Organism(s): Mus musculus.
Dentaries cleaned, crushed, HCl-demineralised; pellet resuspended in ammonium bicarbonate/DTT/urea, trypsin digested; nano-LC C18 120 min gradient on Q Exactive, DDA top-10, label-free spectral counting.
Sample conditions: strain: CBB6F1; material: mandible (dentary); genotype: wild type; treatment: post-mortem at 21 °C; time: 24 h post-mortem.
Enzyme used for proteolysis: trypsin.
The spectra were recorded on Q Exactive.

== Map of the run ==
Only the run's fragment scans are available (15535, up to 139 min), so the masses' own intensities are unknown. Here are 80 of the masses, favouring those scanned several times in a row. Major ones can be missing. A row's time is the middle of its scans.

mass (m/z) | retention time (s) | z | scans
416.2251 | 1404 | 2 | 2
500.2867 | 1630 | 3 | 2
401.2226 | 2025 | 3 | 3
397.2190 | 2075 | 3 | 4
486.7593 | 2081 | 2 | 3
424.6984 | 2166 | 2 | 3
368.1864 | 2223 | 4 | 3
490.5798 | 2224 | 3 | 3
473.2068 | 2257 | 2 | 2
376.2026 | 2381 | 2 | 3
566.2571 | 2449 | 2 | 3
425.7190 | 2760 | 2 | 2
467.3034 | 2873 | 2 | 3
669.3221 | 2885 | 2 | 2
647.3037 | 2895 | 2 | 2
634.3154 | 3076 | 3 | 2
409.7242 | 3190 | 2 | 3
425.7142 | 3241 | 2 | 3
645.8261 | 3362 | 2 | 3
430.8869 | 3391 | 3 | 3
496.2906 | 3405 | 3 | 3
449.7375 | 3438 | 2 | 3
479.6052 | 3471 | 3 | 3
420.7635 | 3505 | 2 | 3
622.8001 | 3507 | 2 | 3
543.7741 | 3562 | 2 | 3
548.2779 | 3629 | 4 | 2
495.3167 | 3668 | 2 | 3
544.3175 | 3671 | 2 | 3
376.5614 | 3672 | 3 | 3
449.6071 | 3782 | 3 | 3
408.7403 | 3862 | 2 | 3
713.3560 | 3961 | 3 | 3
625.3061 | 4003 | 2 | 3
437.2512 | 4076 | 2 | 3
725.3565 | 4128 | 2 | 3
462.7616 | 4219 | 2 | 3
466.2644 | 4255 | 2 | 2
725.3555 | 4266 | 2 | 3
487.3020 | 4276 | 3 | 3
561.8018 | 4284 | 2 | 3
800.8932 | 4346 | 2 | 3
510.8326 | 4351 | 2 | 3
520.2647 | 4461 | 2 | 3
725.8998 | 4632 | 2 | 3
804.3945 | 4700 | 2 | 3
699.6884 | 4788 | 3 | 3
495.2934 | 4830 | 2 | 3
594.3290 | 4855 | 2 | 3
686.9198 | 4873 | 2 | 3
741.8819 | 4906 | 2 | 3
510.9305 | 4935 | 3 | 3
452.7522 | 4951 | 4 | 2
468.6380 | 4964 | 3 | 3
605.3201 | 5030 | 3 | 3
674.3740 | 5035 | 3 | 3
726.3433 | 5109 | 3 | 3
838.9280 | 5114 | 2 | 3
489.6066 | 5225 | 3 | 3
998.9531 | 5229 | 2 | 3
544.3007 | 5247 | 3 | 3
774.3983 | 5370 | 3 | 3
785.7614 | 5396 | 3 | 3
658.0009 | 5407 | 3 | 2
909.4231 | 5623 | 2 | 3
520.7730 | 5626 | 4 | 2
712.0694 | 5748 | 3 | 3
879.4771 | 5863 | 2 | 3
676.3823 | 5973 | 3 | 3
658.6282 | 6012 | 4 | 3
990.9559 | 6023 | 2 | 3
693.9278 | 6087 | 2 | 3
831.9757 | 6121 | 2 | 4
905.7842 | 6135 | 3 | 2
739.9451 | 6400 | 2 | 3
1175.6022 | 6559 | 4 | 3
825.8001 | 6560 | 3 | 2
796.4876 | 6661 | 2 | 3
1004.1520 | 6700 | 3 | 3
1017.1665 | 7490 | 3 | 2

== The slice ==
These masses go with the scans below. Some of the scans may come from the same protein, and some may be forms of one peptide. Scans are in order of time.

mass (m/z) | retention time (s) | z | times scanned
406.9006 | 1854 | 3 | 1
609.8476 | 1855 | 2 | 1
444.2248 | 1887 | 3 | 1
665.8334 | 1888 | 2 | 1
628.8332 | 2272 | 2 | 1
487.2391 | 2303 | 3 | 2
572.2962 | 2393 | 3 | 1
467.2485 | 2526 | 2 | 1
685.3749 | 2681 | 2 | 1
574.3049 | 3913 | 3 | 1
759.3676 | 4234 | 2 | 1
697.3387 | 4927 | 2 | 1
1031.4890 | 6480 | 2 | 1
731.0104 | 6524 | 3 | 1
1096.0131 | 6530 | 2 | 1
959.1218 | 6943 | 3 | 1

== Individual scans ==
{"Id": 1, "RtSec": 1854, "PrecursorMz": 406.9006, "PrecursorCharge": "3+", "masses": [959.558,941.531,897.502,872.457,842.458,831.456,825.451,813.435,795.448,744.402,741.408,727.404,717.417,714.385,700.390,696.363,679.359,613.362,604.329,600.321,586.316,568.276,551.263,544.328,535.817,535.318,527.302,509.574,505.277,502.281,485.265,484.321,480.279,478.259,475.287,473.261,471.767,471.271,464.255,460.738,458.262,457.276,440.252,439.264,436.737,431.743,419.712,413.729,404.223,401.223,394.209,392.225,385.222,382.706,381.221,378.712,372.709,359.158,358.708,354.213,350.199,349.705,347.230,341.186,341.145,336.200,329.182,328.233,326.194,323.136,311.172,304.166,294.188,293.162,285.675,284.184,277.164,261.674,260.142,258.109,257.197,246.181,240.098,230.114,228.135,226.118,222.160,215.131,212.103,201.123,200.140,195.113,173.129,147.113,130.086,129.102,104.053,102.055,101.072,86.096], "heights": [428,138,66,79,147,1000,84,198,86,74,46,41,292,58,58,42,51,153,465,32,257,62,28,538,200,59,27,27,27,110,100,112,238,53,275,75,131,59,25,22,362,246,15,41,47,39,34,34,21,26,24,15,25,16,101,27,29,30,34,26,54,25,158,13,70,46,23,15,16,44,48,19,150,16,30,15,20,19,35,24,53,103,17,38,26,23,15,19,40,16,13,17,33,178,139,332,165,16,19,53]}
Proposed peptide: MKKNLEQTVK
Confidence: confident
What each peak is:
- 147.113: y(1)
- 246.181: y(2)
- 347.230: y(3)
- 475.287: y(4)
- 604.329: y(5)
- 717.417: y(6)
- 831.456: y(7)
- 959.558: y(8)
- 480.279: y(8)++
- 544.328: y(9)++
- 260.142: b(2)
- 502.281: b(4)
- 744.402: b(6)
- 372.709: b(6)++
- 872.457: b(7)
- 436.737: b(7)++
- 129.102: y(1)-H2O
- 130.086: y(1)-NH3
- 457.276: y(4)-H2O
- 458.262: y(4)-NH3
- 586.316: y(5)-H2O
- 700.390: y(6)-NH3
- 471.271: y(8)-H2O++
- 471.767: y(8)-NH3++
- 535.318: y(9)-H2O++
- 535.817: y(9)-NH3++
- 478.259: b(8)-H2O++
- 401.223: precursor-NH3+++
- 173.129: int TV-CO
- 200.140: int NL-CO
- 201.123: int TV
- 212.103: int QT-H2O
- 228.135: int NL
- 230.114: int QT
- 240.098: int EQ-H2O
- 257.197: int KK
- 258.109: int EQ
- 311.172: int QTV-H2O
- 329.182: int QTV
- 341.145: int EQT-H2O
- 359.158: int EQT
- 484.321: int KKNL
- 86.096: Imm-L/I
- 101.072: Imm-Q
- 102.055: Imm-E
- 104.053: Imm-M

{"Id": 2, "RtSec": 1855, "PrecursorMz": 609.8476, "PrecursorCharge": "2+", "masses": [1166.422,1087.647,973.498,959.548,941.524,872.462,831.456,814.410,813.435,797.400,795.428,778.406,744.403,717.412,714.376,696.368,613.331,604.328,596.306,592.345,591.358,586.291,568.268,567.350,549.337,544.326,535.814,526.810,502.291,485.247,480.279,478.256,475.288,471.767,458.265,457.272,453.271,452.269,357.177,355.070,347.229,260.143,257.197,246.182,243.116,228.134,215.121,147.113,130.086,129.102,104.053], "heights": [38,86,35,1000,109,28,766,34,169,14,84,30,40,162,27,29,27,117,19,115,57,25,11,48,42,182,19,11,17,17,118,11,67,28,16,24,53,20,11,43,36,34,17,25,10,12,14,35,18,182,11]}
Same neutral mass as scan 1, in a different charge state and at about the same time. Shared peaks include that scan's y(3), y(4), y(5), y(6), y(7), y(8), y(8)++ and y(9)++.
Proposed peptide: MKKNLEQTVK
Confidence: confident
What each peak is:
- 147.113: y(1)
- 246.182: y(2)
- 347.229: y(3)
- 475.288: y(4)
- 604.328: y(5)
- 717.412: y(6)
- 831.456: y(7)
- 959.548: y(8)
- 480.279: y(8)++
- 1087.647: y(9)
- 544.326: y(9)++
- 260.143: b(2)
- 744.403: b(6)
- 872.462: b(7)
- 973.498: b(8)
- 129.102: y(1)-H2O
- 130.086: y(1)-NH3
- 457.272: y(4)-H2O
- 458.265: y(4)-NH3
- 813.435: y(7)-H2O
- 471.767: y(8)-NH3++
- 535.814: y(9)-NH3++
- 243.116: b(2)-NH3
- 485.247: b(4)-NH3
- 478.256: b(8)-H2O++
- 228.134: int NL
- 257.197: int KK
- 357.177: int NLE
- 104.053: Imm-M

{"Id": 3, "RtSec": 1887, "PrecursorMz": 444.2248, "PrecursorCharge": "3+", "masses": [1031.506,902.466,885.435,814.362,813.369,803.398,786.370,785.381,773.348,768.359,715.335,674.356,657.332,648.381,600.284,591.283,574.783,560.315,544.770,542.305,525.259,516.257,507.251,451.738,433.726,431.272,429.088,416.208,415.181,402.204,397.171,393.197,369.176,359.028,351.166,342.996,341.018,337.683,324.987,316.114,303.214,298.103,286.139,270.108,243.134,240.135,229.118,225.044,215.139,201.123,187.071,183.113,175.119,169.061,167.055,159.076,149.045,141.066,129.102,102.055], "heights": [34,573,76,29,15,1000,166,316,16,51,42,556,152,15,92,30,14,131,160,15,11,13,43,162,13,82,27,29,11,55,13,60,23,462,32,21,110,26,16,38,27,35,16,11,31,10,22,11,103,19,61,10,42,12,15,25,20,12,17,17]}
Proposed peptide: LEGEVENEQKR
Confidence: confident
What each peak is:
- 175.119: y(1)
- 303.214: y(2)
- 431.272: y(3)
- 560.315: y(4)
- 674.356: y(5)
- 337.683: y(5)++
- 803.398: y(6)
- 402.204: y(6)++
- 902.466: y(7)
- 451.738: y(7)++
- 1031.506: y(8)
- 516.257: y(8)++
- 544.770: y(9)++
- 243.134: b(2)
- 542.305: y(4)-H2O
- 657.332: y(5)-NH3
- 786.370: y(6)-NH3
- 393.197: y(6)-H2O++
- 885.435: y(7)-NH3
- 507.251: y(8)-H2O++
- 600.284: y(10)-H2O++
- 215.139: a(2)
- 159.076: int EG-CO
- 169.061: int EG-H2O
- 187.071: int EG
- 201.123: int EV-CO
- 229.118: int EV
- 286.139: int GEV
- 298.103: int EGE-H2O
- 316.114: int EGE
- 415.181: int EGEV
- 102.055: Imm-E

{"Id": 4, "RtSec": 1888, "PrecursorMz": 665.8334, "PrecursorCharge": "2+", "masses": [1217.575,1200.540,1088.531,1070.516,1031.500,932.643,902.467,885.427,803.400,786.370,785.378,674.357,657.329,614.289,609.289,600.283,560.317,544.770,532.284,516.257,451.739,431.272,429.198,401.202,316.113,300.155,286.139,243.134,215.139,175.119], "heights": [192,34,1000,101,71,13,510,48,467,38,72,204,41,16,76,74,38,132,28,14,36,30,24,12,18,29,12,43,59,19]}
The same neutral mass as scan 3, at another charge and at about the same time. The peaks in common include scan 3's y(3), y(4), y(5), y(6), y(7), y(7)++, y(8)++ and y(9)++.
Proposed peptide: LEGEVENEQKR
Confidence: confident
What each peak is:
- 175.119: y(1)
- 431.272: y(3)
- 560.317: y(4)
- 674.357: y(5)
- 803.400: y(6)
- 902.467: y(7)
- 451.739: y(7)++
- 516.257: y(8)++
- 1088.531: y(9)
- 544.770: y(9)++
- 1217.575: y(10)
- 609.289: y(10)++
- 243.134: b(2)
- 300.155: b(3)
- 429.198: b(4)
- 786.370: y(6)-NH3
- 1070.516: y(9)-H2O
- 1200.540: y(10)-NH3
- 600.283: y(10)-H2O++
- 215.139: a(2)
- 401.202: a(4)
- 286.139: int GEV
- 316.113: int EGE

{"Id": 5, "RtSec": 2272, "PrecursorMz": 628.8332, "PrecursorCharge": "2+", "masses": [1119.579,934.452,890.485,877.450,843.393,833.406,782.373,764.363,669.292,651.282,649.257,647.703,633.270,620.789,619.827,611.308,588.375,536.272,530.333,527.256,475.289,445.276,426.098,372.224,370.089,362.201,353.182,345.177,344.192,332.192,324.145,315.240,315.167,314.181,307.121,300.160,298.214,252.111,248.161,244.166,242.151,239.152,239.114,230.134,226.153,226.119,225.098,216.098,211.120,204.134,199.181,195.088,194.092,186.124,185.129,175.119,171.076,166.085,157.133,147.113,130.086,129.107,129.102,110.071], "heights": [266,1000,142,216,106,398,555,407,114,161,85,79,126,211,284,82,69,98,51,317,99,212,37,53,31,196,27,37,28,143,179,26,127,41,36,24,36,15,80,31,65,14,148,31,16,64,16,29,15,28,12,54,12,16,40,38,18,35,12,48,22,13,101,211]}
Proposed peptide: HTQNTSLINTK
Confidence: confident
What each peak is:
- 147.113: y(1)
- 248.161: y(2)
- 362.201: y(3)
- 475.289: y(4)
- 588.375: y(5)
- 890.485: y(8)
- 1119.579: y(10)
- 239.114: b(2)
- 669.292: b(6)
- 782.373: b(7)
- 129.102: y(1)-H2O
- 130.086: y(1)-NH3
- 344.192: y(3)-H2O
- 345.177: y(3)-NH3
- 651.282: b(6)-H2O
- 764.363: b(7)-H2O
- 877.450: b(8)-H2O
- 211.120: a(2)
- 619.827: precursor-H2O++
- 216.098: int NT
- 110.071: Imm-H

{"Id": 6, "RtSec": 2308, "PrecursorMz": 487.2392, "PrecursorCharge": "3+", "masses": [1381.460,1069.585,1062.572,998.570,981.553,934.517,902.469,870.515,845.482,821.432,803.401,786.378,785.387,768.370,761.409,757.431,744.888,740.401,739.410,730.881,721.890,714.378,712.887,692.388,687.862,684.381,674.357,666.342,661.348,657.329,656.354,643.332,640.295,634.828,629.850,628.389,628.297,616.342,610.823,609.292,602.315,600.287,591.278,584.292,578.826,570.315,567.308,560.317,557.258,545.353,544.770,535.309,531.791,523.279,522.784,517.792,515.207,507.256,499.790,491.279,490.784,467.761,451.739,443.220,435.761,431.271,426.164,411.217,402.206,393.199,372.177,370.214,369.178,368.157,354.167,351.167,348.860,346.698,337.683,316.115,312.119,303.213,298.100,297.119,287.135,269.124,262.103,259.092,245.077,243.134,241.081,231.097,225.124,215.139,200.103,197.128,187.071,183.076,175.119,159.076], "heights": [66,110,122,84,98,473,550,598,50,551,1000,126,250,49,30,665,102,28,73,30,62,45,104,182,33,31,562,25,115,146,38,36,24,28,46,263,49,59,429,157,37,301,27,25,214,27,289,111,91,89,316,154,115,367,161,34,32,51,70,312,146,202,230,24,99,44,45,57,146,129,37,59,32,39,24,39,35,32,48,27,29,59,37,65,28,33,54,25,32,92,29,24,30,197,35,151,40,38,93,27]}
Relative to scan 3, the neutral mass is about 129.04 Da heavier. Shared peaks include scan 3's y(4), y(5), y(5)++, y(6), y(6)++, y(7), y(7)++ and y(9)++. Shifted by that mass: scan 3's b(2) to 372.177 (b(3) here).
Proposed peptide: ELEGEVENEQKR
Confidence: confident
What each peak is:
- 175.119: y(1)
- 303.213: y(2)
- 431.271: y(3)
- 560.317: y(4)
- 674.357: y(5)
- 337.683: y(5)++
- 803.401: y(6)
- 402.206: y(6)++
- 902.469: y(7)
- 451.739: y(7)++
- 544.770: y(9)++
- 609.292: y(10)++
- 243.134: b(2)
- 372.177: b(3)
- 657.329: y(5)-NH3
- 785.387: y(6)-H2O
- 786.378: y(6)-NH3
- 393.199: y(6)-H2O++
- 507.256: y(8)-H2O++
- 600.287: y(10)-H2O++
- 225.124: b(2)-H2O
- 354.167: b(3)-H2O
- 215.139: a(2)
- 316.115: int EGE

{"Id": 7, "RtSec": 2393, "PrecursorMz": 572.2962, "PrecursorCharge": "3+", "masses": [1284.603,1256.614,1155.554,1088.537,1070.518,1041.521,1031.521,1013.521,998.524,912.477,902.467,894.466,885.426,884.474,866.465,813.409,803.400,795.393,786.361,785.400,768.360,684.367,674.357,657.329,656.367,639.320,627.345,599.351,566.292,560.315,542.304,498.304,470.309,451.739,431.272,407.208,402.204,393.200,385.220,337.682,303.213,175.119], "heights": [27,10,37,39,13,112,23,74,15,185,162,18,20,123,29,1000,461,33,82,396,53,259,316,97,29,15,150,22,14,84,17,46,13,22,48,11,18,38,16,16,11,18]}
Against scan 6, this peptide measures about 255.17 Da heavier. The peaks in common include that scan's y(3), y(4), y(5), y(5)++, y(6), y(6)++, y(7) and y(7)++. Shifted by that mass: scan 6's b(2) to 498.304 (b(4) here), b(3) to 627.345 (b(5) here).
Proposed peptide: VRELEGEVENEQKR
Confidence: confident
What each peak is:
- 175.119: y(1)
- 303.213: y(2)
- 431.272: y(3)
- 560.315: y(4)
- 674.357: y(5)
- 337.682: y(5)++
- 803.400: y(6)
- 402.204: y(6)++
- 902.467: y(7)
- 451.739: y(7)++
- 1088.537: y(9)
- 385.220: b(3)
- 498.304: b(4)
- 627.345: b(5)
- 684.367: b(6)
- 813.409: b(7)
- 407.208: b(7)++
- 912.477: b(8)
- 1041.521: b(9)
- 1155.554: b(10)
- 1284.603: b(11)
- 542.304: y(4)-H2O
- 657.329: y(5)-NH3
- 393.200: y(6)-H2O++
- 1070.518: y(9)-H2O
- 795.393: b(7)-H2O
- 894.466: b(8)-H2O
- 470.309: a(4)
- 599.351: a(5)
- 656.367: a(6)
- 1013.521: a(9)
- 1256.614: a(11)
- 566.292: precursor-H2O+++

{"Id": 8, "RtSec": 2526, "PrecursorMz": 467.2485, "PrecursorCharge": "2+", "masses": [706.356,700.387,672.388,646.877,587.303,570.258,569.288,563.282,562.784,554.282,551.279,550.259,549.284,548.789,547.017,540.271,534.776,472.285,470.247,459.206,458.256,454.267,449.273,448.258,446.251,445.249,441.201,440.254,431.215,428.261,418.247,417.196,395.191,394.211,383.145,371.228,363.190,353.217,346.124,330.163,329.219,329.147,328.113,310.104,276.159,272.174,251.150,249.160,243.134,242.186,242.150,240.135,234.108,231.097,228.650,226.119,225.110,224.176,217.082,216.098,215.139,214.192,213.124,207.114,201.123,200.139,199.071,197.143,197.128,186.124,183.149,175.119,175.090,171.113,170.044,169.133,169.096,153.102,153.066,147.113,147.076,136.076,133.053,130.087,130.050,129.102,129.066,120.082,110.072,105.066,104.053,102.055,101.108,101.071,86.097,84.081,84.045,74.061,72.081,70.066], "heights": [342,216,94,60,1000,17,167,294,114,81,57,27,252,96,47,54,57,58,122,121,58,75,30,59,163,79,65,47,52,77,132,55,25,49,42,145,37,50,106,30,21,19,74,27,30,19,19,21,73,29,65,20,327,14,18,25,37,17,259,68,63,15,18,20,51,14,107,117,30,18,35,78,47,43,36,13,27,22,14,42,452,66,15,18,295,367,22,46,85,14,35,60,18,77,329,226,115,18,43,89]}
Proposed peptide: KLETDISQ
Confidence: confident
What each peak is:
- 147.076: y(1)
- 234.108: y(2)
- 242.186: b(2)
- 371.228: b(3)
- 587.303: b(5)
- 700.387: b(6)
- 394.211: b(7)++
- 129.066: y(1)-H2O
- 130.050: y(1)-NH3
- 216.098: y(2)-H2O
- 217.082: y(2)-NH3
- 330.163: y(3)-NH3
- 224.176: b(2)-H2O
- 353.217: b(3)-H2O
- 454.267: b(4)-H2O
- 569.288: b(5)-H2O
- 101.108: a(1)
- 214.192: a(2)
- 672.388: a(6)
- 328.113: int ETD-H2O
- 346.124: int ETD
- 417.196: int TDIS
- 459.206: int LETD
- 74.061: Imm-T
- 84.045: Imm-E-H2O
- 84.081: Imm-K-NH3
- 86.097: Imm-L/I
- 101.071: Imm-Q
- 102.055: Imm-E

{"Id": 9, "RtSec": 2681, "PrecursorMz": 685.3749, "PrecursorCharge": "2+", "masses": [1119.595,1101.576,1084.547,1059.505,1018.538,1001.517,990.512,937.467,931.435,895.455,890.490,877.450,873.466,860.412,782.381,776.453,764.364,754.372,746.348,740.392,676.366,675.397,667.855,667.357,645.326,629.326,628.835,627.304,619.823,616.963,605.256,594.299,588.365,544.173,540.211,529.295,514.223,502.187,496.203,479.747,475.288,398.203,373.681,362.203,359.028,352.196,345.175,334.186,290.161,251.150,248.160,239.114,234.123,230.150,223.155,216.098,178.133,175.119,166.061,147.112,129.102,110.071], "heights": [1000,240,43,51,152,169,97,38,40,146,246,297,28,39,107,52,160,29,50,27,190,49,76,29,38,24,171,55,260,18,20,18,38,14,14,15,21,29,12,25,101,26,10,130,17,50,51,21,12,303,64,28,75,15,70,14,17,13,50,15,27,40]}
Compared with scan 5, the neutral mass is about 113.08 Da heavier. Recurring here: scan 5's y(1), y(2), y(3), y(4), y(5), y(8) and y(10). Shifted by that mass: that scan's b(2) to 352.196 (b(3) here), b(6) to 782.381 (b(7) here), b(7) to 895.455 (b(8) here).
Proposed peptide: LHTQNTSLINTK
Confidence: confident
What each peak is:
- 147.112: y(1)
- 248.160: y(2)
- 362.203: y(3)
- 475.288: y(4)
- 588.365: y(5)
- 675.397: y(6)
- 776.453: y(7)
- 890.490: y(8)
- 1018.538: y(9)
- 1119.595: y(10)
- 628.835: y(11)++
- 251.150: b(2)
- 352.196: b(3)
- 594.299: b(5)
- 782.381: b(7)
- 895.455: b(8)
- 129.102: y(1)-H2O
- 230.150: y(2)-H2O
- 345.175: y(3)-NH3
- 873.466: y(8)-NH3
- 1001.517: y(9)-NH3
- 1101.576: y(10)-H2O
- 619.823: y(11)-H2O++
- 334.186: b(3)-H2O
- 764.364: b(7)-H2O
- 877.450: b(8)-H2O
- 223.155: a(2)
- 676.366: precursor-H2O++
- 216.098: int NT
- 239.114: int HT
- 110.071: Imm-H

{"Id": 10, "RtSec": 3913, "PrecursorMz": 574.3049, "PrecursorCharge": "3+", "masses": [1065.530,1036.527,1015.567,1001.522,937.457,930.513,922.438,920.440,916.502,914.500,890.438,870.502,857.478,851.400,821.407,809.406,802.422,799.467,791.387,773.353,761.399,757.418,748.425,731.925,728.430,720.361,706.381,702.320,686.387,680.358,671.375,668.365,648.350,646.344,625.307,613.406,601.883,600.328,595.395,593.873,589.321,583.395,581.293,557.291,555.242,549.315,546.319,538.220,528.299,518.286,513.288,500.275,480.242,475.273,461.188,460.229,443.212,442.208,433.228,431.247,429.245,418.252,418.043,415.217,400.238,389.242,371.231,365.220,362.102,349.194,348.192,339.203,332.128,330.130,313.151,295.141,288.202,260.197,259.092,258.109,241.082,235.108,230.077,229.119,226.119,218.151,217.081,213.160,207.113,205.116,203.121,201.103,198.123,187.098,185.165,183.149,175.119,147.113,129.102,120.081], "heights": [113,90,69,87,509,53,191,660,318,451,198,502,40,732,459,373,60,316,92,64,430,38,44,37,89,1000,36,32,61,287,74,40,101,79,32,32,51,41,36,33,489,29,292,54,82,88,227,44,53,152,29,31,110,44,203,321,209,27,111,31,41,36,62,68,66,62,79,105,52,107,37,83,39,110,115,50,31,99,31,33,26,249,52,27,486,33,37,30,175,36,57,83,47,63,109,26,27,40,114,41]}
Proposed peptide: AKKAITDAAMMAEELK
Confidence: confident
What each peak is:
- 147.113: y(1)
- 260.197: y(2)
- 389.242: y(3)
- 518.286: y(4)
- 589.321: y(5)
- 720.361: y(6)
- 851.400: y(7)
- 922.438: y(8)
- 613.406: b(6)
- 728.430: b(7)
- 799.467: b(8)
- 400.238: b(8)++
- 870.502: b(9)
- 129.102: y(1)-H2O
- 371.231: y(3)-H2O
- 500.275: y(4)-H2O
- 595.395: b(6)-H2O
- 258.109: int DAA
- 330.130: int AEE
- 332.128: int MAE
- 443.212: int AEEL

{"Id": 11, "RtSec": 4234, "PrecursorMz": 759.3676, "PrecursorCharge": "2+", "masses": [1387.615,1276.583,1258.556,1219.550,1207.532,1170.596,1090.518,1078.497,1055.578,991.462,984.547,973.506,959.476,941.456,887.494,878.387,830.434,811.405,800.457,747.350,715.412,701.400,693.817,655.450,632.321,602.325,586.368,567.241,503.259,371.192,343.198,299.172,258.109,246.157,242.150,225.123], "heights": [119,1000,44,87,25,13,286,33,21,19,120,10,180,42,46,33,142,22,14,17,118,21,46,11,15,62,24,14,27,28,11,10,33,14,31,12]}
Proposed peptide: IQGEMEDIVQEAR
Confidence: confident
What each peak is:
- 246.157: y(2)
- 503.259: y(4)
- 602.325: y(5)
- 715.412: y(6)
- 830.434: y(7)
- 959.476: y(8)
- 1090.518: y(9)
- 1219.550: y(10)
- 1276.583: y(11)
- 242.150: b(2)
- 299.172: b(3)
- 941.456: y(8)-H2O
- 1258.556: y(11)-H2O
- 1387.615: y(12)-NH3
- 693.817: y(12)-H2O++
- 225.123: b(2)-NH3
- 258.109: int QE

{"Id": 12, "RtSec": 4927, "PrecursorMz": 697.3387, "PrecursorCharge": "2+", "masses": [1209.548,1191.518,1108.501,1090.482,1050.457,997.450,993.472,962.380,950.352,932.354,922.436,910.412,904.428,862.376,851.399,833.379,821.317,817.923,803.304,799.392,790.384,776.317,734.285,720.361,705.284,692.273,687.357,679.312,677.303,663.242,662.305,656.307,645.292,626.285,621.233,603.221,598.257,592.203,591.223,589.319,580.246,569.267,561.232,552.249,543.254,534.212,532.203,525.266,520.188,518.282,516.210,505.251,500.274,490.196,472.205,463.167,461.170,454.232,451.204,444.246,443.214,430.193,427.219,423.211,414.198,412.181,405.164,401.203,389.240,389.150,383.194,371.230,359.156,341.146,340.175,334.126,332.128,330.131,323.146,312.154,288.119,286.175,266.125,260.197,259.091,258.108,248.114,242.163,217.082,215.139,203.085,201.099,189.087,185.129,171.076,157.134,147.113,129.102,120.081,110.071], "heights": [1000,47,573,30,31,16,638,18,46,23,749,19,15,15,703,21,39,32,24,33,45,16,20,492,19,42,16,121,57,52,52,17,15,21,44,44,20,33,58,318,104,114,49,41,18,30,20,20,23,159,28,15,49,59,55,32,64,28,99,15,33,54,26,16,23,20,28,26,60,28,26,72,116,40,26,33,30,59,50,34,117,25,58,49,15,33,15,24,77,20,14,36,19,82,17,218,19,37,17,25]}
Against scan 10, the neutral mass is about 327.23 Da lighter. Recurring here: scan 10's y(1), y(2), y(3), y(4), y(5), y(6), y(7) and y(8). Moved by the same mass: that scan's b(6) to 286.175 (b(3) here), b(7) to 401.203 (b(4) here).
Proposed peptide: AITDAAMMAEELK
Confidence: confident
What each peak is:
- 147.113: y(1)
- 260.197: y(2)
- 389.240: y(3)
- 518.282: y(4)
- 589.319: y(5)
- 720.361: y(6)
- 851.399: y(7)
- 922.436: y(8)
- 993.472: y(9)
- 1108.501: y(10)
- 1209.548: y(11)
- 185.129: b(2)
- 286.175: b(3)
- 401.203: b(4)
- 129.102: y(1)-H2O
- 371.230: y(3)-H2O
- 500.274: y(4)-H2O
- 904.428: y(8)-H2O
- 1090.482: y(10)-H2O
- 383.194: b(4)-H2O
- 454.232: b(5)-H2O
- 525.266: b(6)-H2O
- 656.307: b(7)-H2O
- 157.134: a(2)
- 189.087: int TD-CO
- 203.085: int AM
- 215.139: int IT
- 217.082: int TD
- 258.108: int DAA
- 259.091: int EE
- 288.119: int TDA
- 330.131: int AEE
- 332.128: int MAE
- 334.126: int AMM
- 359.156: int TDAA
- 389.150: int DAAM
- 405.164: int AAMM
- 443.214: int AEEL
- 461.170: int MAEE
- 463.167: int MMAE

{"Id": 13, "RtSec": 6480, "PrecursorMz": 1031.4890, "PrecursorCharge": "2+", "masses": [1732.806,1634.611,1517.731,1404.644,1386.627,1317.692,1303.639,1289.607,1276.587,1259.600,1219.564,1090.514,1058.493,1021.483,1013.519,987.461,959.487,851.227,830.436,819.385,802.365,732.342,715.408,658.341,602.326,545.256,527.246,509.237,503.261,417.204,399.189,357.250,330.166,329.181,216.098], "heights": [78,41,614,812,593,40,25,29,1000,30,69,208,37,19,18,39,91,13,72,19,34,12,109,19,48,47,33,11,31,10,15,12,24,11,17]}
Against scan 11, the neutral mass is about 544.24 Da heavier. Recurring here: scan 11's y(4), y(5), y(6), y(7), y(8), y(9), y(10) and y(11).
Proposed peptide: TDISQIQGEMEDIVQEAR
Confidence: confident
What each peak is:
- 503.261: y(4)
- 602.326: y(5)
- 715.408: y(6)
- 830.436: y(7)
- 959.487: y(8)
- 1090.514: y(9)
- 1219.564: y(10)
- 1276.587: y(11)
- 1404.644: y(12)
- 1517.731: y(13)
- 1732.806: y(15)
- 330.166: b(3)
- 417.204: b(4)
- 545.256: b(5)
- 658.341: b(6)
- 1386.627: y(12)-H2O
- 399.189: b(4)-H2O
- 527.246: b(5)-H2O
- 216.098: int SQ
- 329.181: int ISQ

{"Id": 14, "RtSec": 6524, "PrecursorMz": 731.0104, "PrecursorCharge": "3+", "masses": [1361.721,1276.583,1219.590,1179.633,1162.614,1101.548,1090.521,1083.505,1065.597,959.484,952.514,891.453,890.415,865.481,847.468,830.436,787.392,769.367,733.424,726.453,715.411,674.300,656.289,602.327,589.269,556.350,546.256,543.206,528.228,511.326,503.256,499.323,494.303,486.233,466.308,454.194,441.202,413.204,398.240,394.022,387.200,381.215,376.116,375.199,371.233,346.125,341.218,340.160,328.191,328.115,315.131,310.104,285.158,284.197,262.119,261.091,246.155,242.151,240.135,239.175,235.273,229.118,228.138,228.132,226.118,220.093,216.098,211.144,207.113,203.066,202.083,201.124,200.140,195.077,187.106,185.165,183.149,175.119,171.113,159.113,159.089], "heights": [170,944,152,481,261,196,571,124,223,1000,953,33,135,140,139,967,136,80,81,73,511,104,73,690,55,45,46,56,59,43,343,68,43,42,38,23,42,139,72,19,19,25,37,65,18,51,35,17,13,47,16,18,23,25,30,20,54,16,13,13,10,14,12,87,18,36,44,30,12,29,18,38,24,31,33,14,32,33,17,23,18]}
Compared with scan 13, this peptide measures about 129.05 Da heavier. The peaks in common include scan 13's y(4), y(5), y(6), y(7), y(8), y(9) and y(11). Moved by the same mass: that scan's b(5) to 674.300 (b(6) here), b(6) to 787.392 (b(7) here).
Proposed peptide: ETDISQIQGEMEDIVQEAR
Confidence: confident
What each peak is:
- 175.119: y(1)
- 246.155: y(2)
- 375.199: y(3)
- 503.256: y(4)
- 602.327: y(5)
- 715.411: y(6)
- 830.436: y(7)
- 959.484: y(8)
- 1090.521: y(9)
- 1276.583: y(11)
- 346.125: b(3)
- 674.300: b(6)
- 787.392: b(7)
- 486.233: y(4)-NH3
- 328.115: b(3)-H2O
- 441.202: b(4)-H2O
- 528.228: b(5)-H2O
- 656.289: b(6)-H2O
- 769.367: b(7)-H2O
- 1083.505: b(10)-H2O
- 200.140: int VQ-CO
- 201.124: int IS
- 216.098: int SQ
- 228.132: int VQ
- 229.118: int DI
- 242.151: int QI
- 261.091: int EM
- 315.131: int QGE
- 341.218: int IVQ
- 376.116: int MED

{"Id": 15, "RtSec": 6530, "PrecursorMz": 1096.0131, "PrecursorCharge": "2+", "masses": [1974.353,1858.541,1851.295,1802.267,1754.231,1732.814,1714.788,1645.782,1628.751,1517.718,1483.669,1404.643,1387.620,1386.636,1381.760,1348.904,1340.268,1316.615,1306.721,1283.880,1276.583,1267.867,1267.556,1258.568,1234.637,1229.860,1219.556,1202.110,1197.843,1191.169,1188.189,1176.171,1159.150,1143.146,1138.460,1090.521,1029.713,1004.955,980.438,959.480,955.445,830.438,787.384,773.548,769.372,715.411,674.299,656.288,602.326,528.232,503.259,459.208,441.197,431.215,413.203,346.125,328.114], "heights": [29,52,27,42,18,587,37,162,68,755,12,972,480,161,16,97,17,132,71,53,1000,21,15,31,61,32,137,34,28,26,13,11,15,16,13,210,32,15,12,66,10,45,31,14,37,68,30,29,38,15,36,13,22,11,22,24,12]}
The same neutral mass as scan 14, at another charge and at about the same time. The peaks in common include that scan's b(7), y(4), y(5), y(6), y(7), y(8), y(9) and y(11).
Proposed peptide: ETDISQIQGEMEDIVQEAR
Confidence: confident
What each peak is:
- 503.259: y(4)
- 602.326: y(5)
- 715.411: y(6)
- 830.438: y(7)
- 959.480: y(8)
- 1090.521: y(9)
- 1219.556: y(10)
- 1276.583: y(11)
- 1404.643: y(12)
- 1517.718: y(13)
- 1645.782: y(14)
- 1732.814: y(15)
- 346.125: b(3)
- 459.208: b(4)
- 674.299: b(6)
- 787.384: b(7)
- 1258.568: y(11)-H2O
- 1386.636: y(12)-H2O
- 1387.620: y(12)-NH3
- 1628.751: y(14)-NH3
- 328.114: b(3)-H2O
- 441.197: b(4)-H2O
- 528.232: b(5)-H2O
- 656.288: b(6)-H2O
- 769.372: b(7)-H2O
- 955.445: b(9)-NH3
- 431.215: a(4)

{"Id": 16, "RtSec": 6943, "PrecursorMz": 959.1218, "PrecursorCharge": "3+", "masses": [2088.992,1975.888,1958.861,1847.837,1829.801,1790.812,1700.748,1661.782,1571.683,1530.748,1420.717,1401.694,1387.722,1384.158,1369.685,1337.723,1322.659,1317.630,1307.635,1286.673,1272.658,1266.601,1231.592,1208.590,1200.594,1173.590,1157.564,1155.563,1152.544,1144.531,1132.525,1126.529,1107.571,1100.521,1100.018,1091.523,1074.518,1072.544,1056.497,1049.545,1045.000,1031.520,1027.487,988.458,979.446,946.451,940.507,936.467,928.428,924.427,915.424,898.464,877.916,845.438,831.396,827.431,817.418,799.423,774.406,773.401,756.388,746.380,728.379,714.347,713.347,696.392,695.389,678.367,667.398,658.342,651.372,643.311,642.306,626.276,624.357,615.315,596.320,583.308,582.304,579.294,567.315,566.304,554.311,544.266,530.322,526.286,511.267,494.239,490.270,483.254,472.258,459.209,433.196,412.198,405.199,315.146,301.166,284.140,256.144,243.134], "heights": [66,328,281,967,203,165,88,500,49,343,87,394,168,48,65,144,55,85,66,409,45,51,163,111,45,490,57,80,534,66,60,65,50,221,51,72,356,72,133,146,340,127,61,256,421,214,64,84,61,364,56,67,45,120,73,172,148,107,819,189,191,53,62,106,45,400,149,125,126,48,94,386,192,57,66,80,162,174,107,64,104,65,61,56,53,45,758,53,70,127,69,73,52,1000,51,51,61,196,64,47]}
Proposed peptide: LETDISQIQGEMEDIVQEARNAEEK
Confidence: confident
What each peak is:
- 405.199: y(3)
- 746.380: y(6)
- 817.418: y(7)
- 1074.518: y(9)
- 1173.590: y(10)
- 1286.673: y(11)
- 1401.694: y(12)
- 1530.748: y(13)
- 1661.782: y(14)
- 831.396: y(14)++
- 1790.812: y(15)
- 1847.837: y(16)
- 924.427: y(16)++
- 988.458: y(17)++
- 2088.992: y(18)
- 1045.000: y(18)++
- 1152.544: y(20)++
- 1266.601: y(22)++
- 243.134: b(2)
- 459.209: b(4)
- 915.424: y(16)-H2O++
- 979.446: y(17)-H2O++
- 1100.018: y(19)-H2O++
- 1100.521: y(19)-NH3++
- 1571.683: b(14)-H2O

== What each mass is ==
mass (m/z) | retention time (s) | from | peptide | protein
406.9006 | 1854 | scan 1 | MKKNLEQTVK | Myh1 (or a close relative)
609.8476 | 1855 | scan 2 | MKKNLEQTVK | Myh1 (or a close relative)
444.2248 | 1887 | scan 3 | LEGEVENEQKR | Myh1 (or a close relative)
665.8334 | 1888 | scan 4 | LEGEVENEQKR | Myh1 (or a close relative)
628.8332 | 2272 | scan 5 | HTQNTSLINTK | Myh1 (or a close relative)
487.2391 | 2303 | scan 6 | ELEGEVENEQKR | Myh1 (or a close relative)
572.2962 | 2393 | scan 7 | VRELEGEVENEQKR | Myh1 (or a close relative)
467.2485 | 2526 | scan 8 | KLETDISQ | Myh1 (or a close relative)
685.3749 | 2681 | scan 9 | LHTQNTSLINTK | Myh1 (or a close relative)
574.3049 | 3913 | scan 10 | AKKAITDAAMMAEELK | Myh1 (or a close relative)
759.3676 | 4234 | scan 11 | IQGEMEDIVQEAR | Myh1 (or a close relative)
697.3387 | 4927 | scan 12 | AITDAAMMAEELK | Myh1 (or a close relative)
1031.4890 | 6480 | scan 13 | TDISQIQGEMEDIVQEAR | Myh1 (or a close relative)
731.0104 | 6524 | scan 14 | ETDISQIQGEMEDIVQEAR | Myh1 (or a close relative)
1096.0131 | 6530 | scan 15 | ETDISQIQGEMEDIVQEAR | Myh1 (or a close relative)
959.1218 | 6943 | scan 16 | LETDISQIQGEMEDIVQEARNAEEK | Myh1 (or a close relative)

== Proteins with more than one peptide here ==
- Scans 1, 2, 3, 4, 5, 6, 7, 8, 9, 10, 11, 12, 13, 14, 15 and 16: 13 peptides of Myosin-1 (Myh1, Q5SX40). These scans cover residues 1723-1734, 1736-1777, 1789-1798 and 1826-1839 of its 1942 residues. Each could also come from a close relative.